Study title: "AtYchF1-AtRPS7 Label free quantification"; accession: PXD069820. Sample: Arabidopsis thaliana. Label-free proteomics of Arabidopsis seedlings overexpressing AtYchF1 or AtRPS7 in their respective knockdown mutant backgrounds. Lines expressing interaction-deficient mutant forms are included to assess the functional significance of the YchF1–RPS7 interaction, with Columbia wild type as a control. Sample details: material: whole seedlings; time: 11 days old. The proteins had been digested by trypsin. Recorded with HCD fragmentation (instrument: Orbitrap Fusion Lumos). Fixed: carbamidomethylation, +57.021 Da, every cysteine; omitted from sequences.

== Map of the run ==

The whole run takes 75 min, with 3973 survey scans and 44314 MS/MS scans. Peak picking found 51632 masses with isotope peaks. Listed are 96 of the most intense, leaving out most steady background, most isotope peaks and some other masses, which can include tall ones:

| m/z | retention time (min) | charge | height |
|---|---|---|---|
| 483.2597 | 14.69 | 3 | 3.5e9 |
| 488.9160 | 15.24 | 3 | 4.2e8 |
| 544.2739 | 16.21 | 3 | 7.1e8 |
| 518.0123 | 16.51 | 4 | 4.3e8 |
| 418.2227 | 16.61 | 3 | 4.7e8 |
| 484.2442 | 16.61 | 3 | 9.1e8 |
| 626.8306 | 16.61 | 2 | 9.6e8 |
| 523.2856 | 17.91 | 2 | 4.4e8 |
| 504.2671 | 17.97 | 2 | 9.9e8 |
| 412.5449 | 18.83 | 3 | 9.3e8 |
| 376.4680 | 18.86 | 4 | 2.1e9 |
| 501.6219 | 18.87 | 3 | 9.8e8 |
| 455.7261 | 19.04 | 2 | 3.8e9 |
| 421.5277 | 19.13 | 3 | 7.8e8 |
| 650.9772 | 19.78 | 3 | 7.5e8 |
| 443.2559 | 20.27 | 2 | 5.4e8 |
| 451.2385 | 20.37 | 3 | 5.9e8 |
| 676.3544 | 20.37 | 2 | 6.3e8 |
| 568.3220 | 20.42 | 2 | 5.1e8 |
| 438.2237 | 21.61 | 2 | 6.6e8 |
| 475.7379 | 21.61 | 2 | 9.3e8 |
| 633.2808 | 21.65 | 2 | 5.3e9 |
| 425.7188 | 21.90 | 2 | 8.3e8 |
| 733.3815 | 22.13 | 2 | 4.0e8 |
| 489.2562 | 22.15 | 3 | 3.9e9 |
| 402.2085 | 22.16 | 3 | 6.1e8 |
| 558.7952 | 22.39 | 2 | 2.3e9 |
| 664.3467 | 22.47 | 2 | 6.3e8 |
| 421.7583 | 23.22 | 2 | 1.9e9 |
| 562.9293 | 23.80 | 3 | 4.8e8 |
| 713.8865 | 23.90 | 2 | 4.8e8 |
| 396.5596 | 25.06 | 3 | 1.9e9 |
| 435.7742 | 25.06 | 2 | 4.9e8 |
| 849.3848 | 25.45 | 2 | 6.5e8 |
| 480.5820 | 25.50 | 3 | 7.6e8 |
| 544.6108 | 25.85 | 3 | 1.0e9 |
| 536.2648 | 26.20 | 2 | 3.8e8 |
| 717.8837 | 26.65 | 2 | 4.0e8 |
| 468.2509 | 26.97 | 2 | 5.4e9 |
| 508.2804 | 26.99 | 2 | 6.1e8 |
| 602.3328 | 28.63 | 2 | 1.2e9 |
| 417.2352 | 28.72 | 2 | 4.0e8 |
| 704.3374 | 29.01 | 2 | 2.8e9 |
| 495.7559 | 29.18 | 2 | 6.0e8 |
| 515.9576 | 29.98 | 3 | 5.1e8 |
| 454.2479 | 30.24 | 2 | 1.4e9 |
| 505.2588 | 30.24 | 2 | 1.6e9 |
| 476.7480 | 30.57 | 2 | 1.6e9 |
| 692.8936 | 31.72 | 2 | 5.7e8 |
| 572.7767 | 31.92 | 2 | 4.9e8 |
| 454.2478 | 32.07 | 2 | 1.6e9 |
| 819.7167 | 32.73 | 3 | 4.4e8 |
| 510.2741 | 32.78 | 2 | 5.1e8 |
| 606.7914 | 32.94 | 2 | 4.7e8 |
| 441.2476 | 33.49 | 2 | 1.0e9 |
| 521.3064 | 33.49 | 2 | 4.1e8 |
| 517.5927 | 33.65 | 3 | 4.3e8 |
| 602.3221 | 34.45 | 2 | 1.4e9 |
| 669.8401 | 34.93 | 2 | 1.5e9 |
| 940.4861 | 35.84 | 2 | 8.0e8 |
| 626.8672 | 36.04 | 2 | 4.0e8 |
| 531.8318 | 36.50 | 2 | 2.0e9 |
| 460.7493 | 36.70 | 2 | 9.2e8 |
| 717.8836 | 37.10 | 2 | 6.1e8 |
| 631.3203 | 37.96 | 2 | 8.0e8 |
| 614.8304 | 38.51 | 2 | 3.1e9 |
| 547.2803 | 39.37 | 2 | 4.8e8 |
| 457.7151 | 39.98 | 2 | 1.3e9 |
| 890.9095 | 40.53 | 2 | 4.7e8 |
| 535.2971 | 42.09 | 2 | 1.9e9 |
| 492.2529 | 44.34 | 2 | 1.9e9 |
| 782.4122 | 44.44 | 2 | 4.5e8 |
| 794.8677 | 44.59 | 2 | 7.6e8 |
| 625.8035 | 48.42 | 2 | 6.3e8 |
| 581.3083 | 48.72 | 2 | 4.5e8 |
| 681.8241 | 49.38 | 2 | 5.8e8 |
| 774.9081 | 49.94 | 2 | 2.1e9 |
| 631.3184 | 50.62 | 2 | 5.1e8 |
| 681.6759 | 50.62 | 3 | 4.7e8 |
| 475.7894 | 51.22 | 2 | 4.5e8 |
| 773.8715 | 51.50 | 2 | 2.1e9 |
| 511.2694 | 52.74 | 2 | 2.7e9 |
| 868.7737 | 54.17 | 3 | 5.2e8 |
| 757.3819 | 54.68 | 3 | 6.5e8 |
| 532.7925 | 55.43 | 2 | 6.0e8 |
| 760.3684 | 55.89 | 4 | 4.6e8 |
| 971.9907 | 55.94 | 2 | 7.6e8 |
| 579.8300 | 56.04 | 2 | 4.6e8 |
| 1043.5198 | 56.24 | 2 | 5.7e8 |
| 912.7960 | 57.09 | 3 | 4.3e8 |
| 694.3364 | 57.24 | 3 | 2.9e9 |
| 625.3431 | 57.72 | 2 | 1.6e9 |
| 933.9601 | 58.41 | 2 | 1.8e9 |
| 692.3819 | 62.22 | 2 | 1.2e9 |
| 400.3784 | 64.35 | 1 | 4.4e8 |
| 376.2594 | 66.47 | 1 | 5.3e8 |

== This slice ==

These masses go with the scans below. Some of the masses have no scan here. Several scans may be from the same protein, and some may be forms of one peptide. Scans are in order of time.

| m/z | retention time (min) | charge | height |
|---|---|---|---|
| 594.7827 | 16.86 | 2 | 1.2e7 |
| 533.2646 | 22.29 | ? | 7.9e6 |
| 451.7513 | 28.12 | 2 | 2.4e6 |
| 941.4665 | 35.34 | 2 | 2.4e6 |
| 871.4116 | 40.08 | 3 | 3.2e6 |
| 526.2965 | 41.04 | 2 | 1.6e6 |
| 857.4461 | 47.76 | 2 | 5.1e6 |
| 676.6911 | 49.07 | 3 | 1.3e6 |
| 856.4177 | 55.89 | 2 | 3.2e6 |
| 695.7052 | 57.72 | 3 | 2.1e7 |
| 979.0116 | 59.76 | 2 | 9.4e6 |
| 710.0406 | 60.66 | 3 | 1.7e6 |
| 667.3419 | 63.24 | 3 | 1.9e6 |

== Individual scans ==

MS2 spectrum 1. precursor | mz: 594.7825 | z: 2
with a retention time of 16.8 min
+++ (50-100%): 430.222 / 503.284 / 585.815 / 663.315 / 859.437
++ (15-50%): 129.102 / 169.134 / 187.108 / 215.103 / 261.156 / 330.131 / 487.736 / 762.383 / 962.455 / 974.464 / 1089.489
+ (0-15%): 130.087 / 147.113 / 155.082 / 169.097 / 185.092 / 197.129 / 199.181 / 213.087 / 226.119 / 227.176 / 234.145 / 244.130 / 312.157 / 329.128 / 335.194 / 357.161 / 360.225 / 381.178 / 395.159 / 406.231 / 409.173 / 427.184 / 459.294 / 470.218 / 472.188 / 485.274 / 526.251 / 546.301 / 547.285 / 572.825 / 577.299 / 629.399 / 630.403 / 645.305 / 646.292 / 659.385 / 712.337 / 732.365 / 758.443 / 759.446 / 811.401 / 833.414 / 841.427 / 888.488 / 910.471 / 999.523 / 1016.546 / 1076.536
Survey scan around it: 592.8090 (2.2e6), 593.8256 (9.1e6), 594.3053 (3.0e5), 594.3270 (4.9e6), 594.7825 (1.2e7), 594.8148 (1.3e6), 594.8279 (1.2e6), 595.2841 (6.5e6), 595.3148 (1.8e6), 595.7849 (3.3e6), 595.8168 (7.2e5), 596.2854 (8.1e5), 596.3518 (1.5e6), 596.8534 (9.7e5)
ID: VDDPVCPATSK
Probability correct: 0.99
Runners-up: none in contention
Fragment ions: 129.102 is y1-H2O; 130.087 is y1-NH3; 147.113 is y1; 169.097 is internal-PA; 169.134 is internal-PV-CO; 185.092 is internal-DP-CO; 187.108 is a2; 197.129 is internal-PV; 213.087 is internal-DP; 215.103 is b2; 234.145 is y2; 312.157 is internal-DPV; 329.128 is internal-CPA; 330.131 is b3; 335.194 is y3; 357.161 is internal-PVC; 406.231 is y4; 409.173 is b4-H2O; 427.184 is b4; 430.222 is y8²⁺; 472.188 is internal-DPVC; 485.274 is y5-H2O; 487.736 is y9²⁺; 503.284 is y5; 526.251 is b5; 645.305 is y6-H2O; 646.292 is y6-NH3; 663.315 is y6; 762.383 is y7; 841.427 is y8-H2O; 859.437 is y8; 974.464 is y9; 1089.489 is y10

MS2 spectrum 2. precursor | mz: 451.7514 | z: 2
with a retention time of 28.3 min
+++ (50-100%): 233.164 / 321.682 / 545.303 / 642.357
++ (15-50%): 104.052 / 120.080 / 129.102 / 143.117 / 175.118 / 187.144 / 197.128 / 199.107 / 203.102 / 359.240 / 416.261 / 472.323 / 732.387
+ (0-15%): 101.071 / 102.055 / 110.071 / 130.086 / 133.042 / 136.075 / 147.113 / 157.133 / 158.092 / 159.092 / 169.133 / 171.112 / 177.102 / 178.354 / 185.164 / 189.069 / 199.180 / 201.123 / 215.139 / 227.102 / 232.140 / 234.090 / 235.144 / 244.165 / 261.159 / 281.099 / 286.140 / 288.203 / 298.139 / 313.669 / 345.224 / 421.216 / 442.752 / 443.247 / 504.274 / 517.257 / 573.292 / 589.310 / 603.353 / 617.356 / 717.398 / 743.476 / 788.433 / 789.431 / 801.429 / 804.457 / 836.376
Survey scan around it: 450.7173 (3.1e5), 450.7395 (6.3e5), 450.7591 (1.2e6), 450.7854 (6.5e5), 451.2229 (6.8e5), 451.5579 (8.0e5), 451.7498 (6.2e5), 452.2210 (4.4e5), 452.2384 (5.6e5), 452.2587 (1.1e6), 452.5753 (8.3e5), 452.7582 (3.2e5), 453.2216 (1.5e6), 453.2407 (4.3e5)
ID: [Carbamyl]-IELKDNK
Probability correct: 0.35
Runners-up: none in contention
Fragment ions: 102.055 is Imm-E; 129.102 is a1; 130.086 is y1-NH3; 147.113 is y1; 261.159 is y2; 286.140 is b2; 321.682 is b5²⁺; 442.752 is precursor-H2O²⁺; 504.274 is y4; 617.356 is y5; 642.357 is b5

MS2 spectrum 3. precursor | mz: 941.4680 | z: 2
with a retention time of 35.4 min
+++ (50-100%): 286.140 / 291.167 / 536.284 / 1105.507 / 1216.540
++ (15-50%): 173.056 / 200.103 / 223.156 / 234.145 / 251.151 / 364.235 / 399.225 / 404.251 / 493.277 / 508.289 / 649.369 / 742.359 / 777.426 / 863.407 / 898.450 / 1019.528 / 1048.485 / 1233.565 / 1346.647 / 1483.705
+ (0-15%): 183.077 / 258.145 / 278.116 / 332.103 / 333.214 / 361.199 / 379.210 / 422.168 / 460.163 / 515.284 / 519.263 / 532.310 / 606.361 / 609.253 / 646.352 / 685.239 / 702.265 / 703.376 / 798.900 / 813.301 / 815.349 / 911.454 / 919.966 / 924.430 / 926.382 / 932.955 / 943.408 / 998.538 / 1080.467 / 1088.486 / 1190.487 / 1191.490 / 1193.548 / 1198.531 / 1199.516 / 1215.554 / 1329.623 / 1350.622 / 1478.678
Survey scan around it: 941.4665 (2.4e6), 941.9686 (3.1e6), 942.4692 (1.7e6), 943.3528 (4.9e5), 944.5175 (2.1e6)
ID: [Carbamyl]-EILHIQGGQCGNQIGSK
Probability correct: 0.90
Runners-up: none in contention
Fragment ions: 173.056 is b1; 223.156 is internal-LH-CO; 234.145 is y2; 251.151 is internal-LH; 258.145 is a2; 286.140 is b2; 291.167 is y3; 332.103 is internal-CGN; 364.235 is internal-ILH; 379.210 is internal-HIQ; 399.225 is b3; 404.251 is y4; 460.163 is internal-QCGN; 508.289 is a4; 515.284 is y5-NH3; 532.310 is y5; 536.284 is b4; 646.352 is y6; 649.369 is b5; 703.376 is y7; 742.359 is y14²⁺; 777.426 is b6; 798.900 is y15²⁺; 863.407 is y8; 932.955 is precursor-NH3²⁺; 1019.528 is b9; 1048.485 is y10; 1088.486 is y11-NH3; 1105.507 is y11; 1215.554 is y12-H2O; 1216.540 is y12-NH3; 1233.565 is y12; 1329.623 is y13-NH3; 1346.647 is y13; 1350.622 is b12; 1478.678 is b13; 1483.705 is y14

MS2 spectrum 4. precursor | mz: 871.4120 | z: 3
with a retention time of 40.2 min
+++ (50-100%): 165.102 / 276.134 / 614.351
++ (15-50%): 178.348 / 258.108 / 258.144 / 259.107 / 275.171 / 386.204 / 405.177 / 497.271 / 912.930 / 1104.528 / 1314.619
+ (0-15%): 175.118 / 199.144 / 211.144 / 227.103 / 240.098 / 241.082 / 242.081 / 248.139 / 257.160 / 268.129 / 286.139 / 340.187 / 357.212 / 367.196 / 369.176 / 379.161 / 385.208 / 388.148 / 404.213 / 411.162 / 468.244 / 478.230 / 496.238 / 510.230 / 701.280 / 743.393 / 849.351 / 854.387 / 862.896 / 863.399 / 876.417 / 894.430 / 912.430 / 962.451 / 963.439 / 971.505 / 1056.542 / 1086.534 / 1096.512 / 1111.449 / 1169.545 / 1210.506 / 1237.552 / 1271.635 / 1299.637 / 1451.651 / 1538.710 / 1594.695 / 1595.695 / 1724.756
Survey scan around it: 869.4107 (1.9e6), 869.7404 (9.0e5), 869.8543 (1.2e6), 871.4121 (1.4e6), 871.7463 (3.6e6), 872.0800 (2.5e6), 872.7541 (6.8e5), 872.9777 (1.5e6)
ID: FQEPSTVVGESHPMDVEEPLEQK
Probability correct: 0.99
Runners-up: none in contention
Fragment ions: 199.144 is internal-VV; 211.144 is internal-PL; 227.103 is internal-EP; 240.098 is internal-QE-H2O; 248.139 is a2; 257.160 is y2-H2O; 258.108 is internal-QE; 258.144 is y2-NH3; 259.107 is b2-NH3; 268.129 is internal-PST-H2O; 275.171 is y2; 276.134 is b2; 286.139 is internal-PST; 340.187 is internal-EPL; 357.212 is internal-TVVG; 385.208 is internal-PSTV; 386.204 is y3-H2O; 388.148 is b3-NH3; 404.213 is y3; 405.177 is b3; 411.162 is internal-GESH; 468.244 is internal-PLEQ; 614.351 is y5; 701.280 is internal-PMDVEE; 743.393 is y6; 854.387 is y15-NH3²⁺; 862.896 is y15²⁺; 863.399 is y15²⁺+i; 912.430 is y16²⁺; 912.930 is y16²⁺+i; 971.505 is y8; 1086.534 is y9; 1104.528 is y20²⁺; 1169.545 is b21²⁺; 1314.619 is y11; 1538.710 is y13

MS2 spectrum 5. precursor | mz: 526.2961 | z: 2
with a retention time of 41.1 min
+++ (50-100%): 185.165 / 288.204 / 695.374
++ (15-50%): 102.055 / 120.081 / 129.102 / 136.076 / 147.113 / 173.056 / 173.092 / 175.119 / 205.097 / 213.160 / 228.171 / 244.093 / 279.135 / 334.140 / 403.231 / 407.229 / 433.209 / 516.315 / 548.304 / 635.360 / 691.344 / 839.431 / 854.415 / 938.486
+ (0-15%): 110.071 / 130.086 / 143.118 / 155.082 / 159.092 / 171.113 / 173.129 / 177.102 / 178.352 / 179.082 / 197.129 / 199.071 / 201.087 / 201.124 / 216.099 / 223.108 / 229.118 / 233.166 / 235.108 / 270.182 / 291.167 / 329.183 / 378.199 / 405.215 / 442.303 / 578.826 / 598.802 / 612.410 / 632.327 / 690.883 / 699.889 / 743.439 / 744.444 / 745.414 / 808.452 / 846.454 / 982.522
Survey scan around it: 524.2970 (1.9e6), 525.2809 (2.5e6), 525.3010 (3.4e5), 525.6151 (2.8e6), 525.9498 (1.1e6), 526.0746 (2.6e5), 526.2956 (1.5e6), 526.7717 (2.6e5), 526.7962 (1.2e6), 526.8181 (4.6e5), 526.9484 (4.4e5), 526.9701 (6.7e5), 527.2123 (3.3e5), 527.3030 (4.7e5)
ID: no peptide assigned

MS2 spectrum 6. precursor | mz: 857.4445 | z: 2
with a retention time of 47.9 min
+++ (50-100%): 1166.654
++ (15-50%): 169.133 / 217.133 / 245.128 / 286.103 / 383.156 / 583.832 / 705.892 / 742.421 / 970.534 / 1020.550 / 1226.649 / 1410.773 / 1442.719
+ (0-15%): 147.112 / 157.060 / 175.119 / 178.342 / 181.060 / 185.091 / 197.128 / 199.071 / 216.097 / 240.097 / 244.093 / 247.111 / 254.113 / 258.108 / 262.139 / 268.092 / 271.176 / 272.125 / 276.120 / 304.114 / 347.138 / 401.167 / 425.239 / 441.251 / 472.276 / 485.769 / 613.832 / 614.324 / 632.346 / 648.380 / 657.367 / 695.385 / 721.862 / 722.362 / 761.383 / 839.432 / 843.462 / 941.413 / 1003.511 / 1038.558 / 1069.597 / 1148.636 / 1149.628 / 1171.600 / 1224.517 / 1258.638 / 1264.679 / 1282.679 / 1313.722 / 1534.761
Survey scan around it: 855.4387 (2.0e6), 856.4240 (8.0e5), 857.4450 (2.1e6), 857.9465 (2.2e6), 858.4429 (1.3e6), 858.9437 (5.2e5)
ID: [Acetyl]-SSSPFPVLDNRPIDK
Probability correct: 0.99
Runners-up: none in contention
Fragment ions: 147.112 is y1; 169.133 is internal-PV-CO; 185.091 is internal-SP; 197.128 is internal-PV; 199.071 is b2-H2O; 217.133 is internal-PF-CO; 245.128 is internal-PF; 254.113 is internal-SSP-H2O; 262.139 is y2; 272.125 is internal-SSP; 276.120 is a3; 286.103 is b3-H2O; 304.114 is b3; 383.156 is b4-H2O; 401.167 is b4; 425.239 is internal-PVLD; 441.251 is internal-PFPV; 472.276 is y4; 485.769 is y8²⁺; 583.832 is y10²⁺; 657.367 is y11²⁺; 695.385 is internal-PVLDNR; 705.892 is y12²⁺; 742.421 is y6; 839.432 is b8-H2O; 970.534 is y8; 1069.597 is y9; 1148.636 is y10-H2O; 1149.628 is y10-NH3; 1166.654 is y10; 1313.722 is y11; 1410.773 is y12

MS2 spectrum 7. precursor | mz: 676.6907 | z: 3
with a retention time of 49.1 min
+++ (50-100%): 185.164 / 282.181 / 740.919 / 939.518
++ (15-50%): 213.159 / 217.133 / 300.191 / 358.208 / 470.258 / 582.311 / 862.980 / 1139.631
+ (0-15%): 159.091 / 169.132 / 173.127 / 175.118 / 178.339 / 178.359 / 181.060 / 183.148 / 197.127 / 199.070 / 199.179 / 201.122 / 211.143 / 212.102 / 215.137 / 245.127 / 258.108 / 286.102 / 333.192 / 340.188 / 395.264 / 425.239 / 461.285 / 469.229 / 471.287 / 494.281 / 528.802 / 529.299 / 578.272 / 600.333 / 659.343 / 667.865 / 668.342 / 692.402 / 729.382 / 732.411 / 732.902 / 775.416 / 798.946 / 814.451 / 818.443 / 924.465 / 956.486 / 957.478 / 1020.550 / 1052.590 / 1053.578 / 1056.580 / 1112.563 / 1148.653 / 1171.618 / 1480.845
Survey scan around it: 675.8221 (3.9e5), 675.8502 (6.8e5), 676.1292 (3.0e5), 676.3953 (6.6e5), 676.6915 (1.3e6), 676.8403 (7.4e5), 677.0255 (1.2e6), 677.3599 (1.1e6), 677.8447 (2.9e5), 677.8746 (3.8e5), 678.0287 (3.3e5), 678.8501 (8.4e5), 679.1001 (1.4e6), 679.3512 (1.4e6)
Compared with scan 6, this peptide measures about 314.18 Da heavier. Moved by the same mass, divided by the ion's charge: scan 6's y1 to 461.285 (y3 here), y6 to 1056.580 (y8 here), y10 to 1480.845 (y12 here), y10²⁺ to 740.919 (y12²⁺ here), y11²⁺ to 814.451 (y13²⁺ here).
ID: [Acetyl]-SSSPFPVLDNRPIDKWK
Probability correct: 0.99
Runners-up: none in contention
Fragment ions: 159.091 is Imm-W; 199.070 is b2-H2O; 286.102 is b3-H2O; 333.192 is y2; 425.239 is internal-PVLD; 461.285 is y3; 528.802 is y8²⁺; 529.299 is y8²⁺+i; 692.402 is y11²⁺; 732.411 is y12-NH3²⁺; 740.919 is y12²⁺; 814.451 is y13²⁺; 862.980 is y14²⁺; 1056.580 is y8; 1171.618 is y9; 1480.845 is y12
Further peaks fit a co-eluting peptide: VISIPLEELPNK, 2+, precursor 676.40. Ions: 213.159 is b2; 300.191 is b3; 358.208 is y3; 600.333 is y5; 729.382 is y6; 939.518 is y8; 1139.631 is y10

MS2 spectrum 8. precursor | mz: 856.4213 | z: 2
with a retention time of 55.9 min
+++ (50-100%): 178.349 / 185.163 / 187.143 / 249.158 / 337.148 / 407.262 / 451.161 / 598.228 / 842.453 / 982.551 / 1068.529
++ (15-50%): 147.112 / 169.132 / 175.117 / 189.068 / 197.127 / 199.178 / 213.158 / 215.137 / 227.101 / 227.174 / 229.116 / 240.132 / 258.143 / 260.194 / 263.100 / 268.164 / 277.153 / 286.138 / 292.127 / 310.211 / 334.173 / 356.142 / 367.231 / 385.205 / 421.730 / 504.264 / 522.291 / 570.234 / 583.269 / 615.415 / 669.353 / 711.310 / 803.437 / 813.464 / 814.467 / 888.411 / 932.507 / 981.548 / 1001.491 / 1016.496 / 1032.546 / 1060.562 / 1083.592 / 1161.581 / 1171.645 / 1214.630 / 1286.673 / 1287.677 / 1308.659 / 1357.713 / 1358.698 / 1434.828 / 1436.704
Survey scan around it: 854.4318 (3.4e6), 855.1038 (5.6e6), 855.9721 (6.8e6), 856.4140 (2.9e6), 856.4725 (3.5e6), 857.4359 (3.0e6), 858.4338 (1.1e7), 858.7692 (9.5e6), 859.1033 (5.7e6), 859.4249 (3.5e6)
ID: unassigned

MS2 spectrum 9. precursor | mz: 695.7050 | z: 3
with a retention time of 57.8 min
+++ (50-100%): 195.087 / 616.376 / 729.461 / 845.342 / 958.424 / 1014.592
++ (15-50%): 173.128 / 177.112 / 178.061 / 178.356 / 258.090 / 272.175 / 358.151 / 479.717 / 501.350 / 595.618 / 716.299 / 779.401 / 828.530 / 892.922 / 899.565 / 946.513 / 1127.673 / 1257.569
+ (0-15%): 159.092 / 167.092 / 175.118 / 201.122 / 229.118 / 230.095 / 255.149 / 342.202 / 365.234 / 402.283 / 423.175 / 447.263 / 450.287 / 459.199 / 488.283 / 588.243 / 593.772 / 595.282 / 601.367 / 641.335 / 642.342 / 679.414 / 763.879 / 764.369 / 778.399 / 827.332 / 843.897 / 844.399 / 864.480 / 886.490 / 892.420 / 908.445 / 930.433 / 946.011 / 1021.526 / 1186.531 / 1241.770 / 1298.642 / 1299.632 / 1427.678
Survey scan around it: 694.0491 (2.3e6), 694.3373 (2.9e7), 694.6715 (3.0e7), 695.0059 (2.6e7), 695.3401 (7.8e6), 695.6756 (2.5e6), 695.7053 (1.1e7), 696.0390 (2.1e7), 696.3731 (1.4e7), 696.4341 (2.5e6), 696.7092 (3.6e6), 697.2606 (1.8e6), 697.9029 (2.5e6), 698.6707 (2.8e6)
ID: GHYTEGAELIDAVLDVVRK
Probability correct: 0.99
Runners-up: none in contention
Fragment ions: 167.092 is a2; 195.087 is b2; 201.122 is internal-ID-CO; 229.118 is internal-ID; 342.202 is internal-LID; 358.151 is b3; 365.234 is y6²⁺; 402.283 is y3; 423.175 is b8²⁺; 450.287 is y8²⁺; 459.199 is b4; 479.717 is b9²⁺; 501.350 is y4; 588.243 is b5; 593.772 is b11²⁺; 616.376 is y5; 716.299 is b7; 729.461 is y6; 827.332 is b8-H2O; 828.530 is y7; 845.342 is b8; 864.480 is y16²⁺; 899.565 is y8; 930.433 is a9; 946.011 is y17²⁺; 946.513 is y17²⁺+i; 958.424 is b9; 1014.592 is y9; 1127.673 is y10; 1186.531 is b11; 1257.569 is b12

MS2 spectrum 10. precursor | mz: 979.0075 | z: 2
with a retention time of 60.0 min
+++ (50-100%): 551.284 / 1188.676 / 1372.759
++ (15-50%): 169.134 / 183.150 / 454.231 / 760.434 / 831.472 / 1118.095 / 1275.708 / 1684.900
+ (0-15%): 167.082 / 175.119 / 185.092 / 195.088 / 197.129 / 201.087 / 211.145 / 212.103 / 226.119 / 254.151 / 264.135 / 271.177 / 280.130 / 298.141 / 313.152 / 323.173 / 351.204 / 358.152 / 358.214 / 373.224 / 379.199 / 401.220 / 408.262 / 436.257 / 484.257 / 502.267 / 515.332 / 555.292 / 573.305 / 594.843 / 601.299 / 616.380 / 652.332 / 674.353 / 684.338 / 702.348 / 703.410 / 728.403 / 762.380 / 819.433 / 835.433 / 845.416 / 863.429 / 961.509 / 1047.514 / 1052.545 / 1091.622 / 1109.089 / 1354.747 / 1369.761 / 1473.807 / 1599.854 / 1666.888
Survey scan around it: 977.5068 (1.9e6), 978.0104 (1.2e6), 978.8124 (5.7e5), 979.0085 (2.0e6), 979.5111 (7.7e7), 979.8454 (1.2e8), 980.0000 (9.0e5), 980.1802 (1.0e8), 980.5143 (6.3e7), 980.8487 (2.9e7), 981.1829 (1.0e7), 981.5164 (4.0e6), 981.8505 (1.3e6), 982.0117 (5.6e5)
ID: GHYTEGAELIDAVLDVVR
Probability correct: 0.60
Runners-up: none in contention
Fragment ions: 175.119 is y1; 195.088 is b2; 358.152 is b3; 1369.761 is y13; 1599.854 is y15
Further peaks fit a co-eluting peptide: EAPVGFTPPQLDPNTPSPIFAGSTGGLLR, 3+, precursor 979.51. Ions: 201.087 is b2; 298.141 is b3; 454.231 is b5; 515.332 is y5; 601.299 is b6; 616.380 is y6; 702.348 is b7; 703.410 is y7; 760.434 is y8; 831.472 is y9; 1091.622 is y11; 1188.676 is y12; 1275.708 is y13; 1372.759 is y14; 1473.807 is y15; 1684.900 is y17

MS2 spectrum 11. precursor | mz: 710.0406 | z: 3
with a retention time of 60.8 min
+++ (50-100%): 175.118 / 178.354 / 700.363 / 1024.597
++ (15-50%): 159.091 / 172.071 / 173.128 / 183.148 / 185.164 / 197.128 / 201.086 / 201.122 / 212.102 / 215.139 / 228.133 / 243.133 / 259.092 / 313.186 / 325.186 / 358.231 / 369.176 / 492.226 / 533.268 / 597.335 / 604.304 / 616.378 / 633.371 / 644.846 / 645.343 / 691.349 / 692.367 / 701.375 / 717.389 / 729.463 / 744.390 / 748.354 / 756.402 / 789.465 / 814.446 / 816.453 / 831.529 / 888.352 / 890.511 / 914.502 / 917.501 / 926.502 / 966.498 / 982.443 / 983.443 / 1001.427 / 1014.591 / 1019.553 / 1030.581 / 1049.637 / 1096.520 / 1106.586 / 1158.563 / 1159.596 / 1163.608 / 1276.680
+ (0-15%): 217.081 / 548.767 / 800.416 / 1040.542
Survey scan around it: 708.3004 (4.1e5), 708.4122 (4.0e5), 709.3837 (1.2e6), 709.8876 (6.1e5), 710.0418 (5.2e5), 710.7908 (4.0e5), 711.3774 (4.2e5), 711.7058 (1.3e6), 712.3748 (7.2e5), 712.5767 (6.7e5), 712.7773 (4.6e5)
ID: no confident match

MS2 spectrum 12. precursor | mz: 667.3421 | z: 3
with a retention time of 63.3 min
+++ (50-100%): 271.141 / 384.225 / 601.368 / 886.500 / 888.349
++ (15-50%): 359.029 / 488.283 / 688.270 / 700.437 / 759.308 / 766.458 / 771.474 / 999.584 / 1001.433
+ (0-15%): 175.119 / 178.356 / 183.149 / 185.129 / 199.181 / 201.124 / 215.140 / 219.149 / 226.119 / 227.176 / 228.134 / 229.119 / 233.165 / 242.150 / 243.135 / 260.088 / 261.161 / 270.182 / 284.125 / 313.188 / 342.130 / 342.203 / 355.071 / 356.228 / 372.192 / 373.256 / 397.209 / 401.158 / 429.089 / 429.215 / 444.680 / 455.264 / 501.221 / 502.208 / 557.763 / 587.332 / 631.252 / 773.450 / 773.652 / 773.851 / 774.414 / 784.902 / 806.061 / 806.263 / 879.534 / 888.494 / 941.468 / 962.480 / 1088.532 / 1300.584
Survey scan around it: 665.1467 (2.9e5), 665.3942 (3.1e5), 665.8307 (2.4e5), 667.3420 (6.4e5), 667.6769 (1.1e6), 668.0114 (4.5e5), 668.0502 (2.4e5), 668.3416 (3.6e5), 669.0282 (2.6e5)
ID: [Carbamyl]-GHYTEGAELIDAVLDVVR
Probability correct: 0.60
Runners-up: none in contention
Fragment ions: 175.119 is y1; 199.181 is internal-LI-CO; 201.124 is internal-ID-CO; 215.140 is internal-EL-CO; 227.176 is internal-LI; 229.119 is internal-ID; 243.135 is internal-EL; 342.203 is internal-LID; 356.228 is y3-NH3; 373.256 is y3; 401.158 is b3; 444.680 is b8²⁺; 488.283 is y4; 501.221 is b9²⁺; 502.208 is b4; 557.763 is b10²⁺; 601.368 is y5; 631.252 is b5; 688.270 is b6; 700.437 is y6; 759.308 is b7; 771.474 is y7; 886.500 is y8; 888.349 is b8; 999.584 is y9; 1001.433 is b9; 1300.584 is b12

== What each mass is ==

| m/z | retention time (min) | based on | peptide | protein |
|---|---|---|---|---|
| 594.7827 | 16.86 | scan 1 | VDDPVCPATSK | BGLU21 |
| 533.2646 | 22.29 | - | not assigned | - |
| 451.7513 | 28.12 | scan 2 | [Carbamyl]-IELKDNK (only a guess) | SAP domain-containing protein (A0A178V0X9), if the peptide is right |
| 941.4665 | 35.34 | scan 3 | [Carbamyl]-EILHIQGGQCGNQIGSK | TUBB6 (or a close relative) |
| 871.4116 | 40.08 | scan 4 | FQEPSTVVGESHPMDVEEPLEQK | SAP domain-containing protein (A0A178V0X9) |
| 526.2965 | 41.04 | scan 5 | not assigned | - |
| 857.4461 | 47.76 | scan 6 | [Acetyl]-SSSPFPVLDNRPIDK | SAP domain-containing protein (A0A178V0X9) |
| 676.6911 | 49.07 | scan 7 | [Acetyl]-SSSPFPVLDNRPIDKWK | SAP domain-containing protein (A0A178V0X9) |
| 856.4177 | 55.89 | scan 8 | not assigned | - |
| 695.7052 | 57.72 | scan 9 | GHYTEGAELIDAVLDVVRK | TUBB6 (or a close relative) |
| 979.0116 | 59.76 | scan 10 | GHYTEGAELIDAVLDVVR (uncertain) | TUBB6 (or a close relative), if the peptide is right |
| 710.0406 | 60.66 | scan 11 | not assigned | - |
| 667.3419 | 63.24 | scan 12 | [Carbamyl]-GHYTEGAELIDAVLDVVR (uncertain) | TUBB6 (or a close relative), if the peptide is right |

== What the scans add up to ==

- Scans 3 and 9: 2 peptides of Tubulin beta-6 chain (TUBB6, P29514). These scans cover residues 3-19 and 104-122 of its 449 residues. Each could also come from a close relative. Scans 10 and 12 may belong here too.
- Scans 4, 6 and 7: 3 peptides of SAP domain-containing protein (AXX17_At4g45060, A0A178V0X9). These scans cover residues 2-18 and 261-283 of its 635 residues. Scan 2 may belong here too.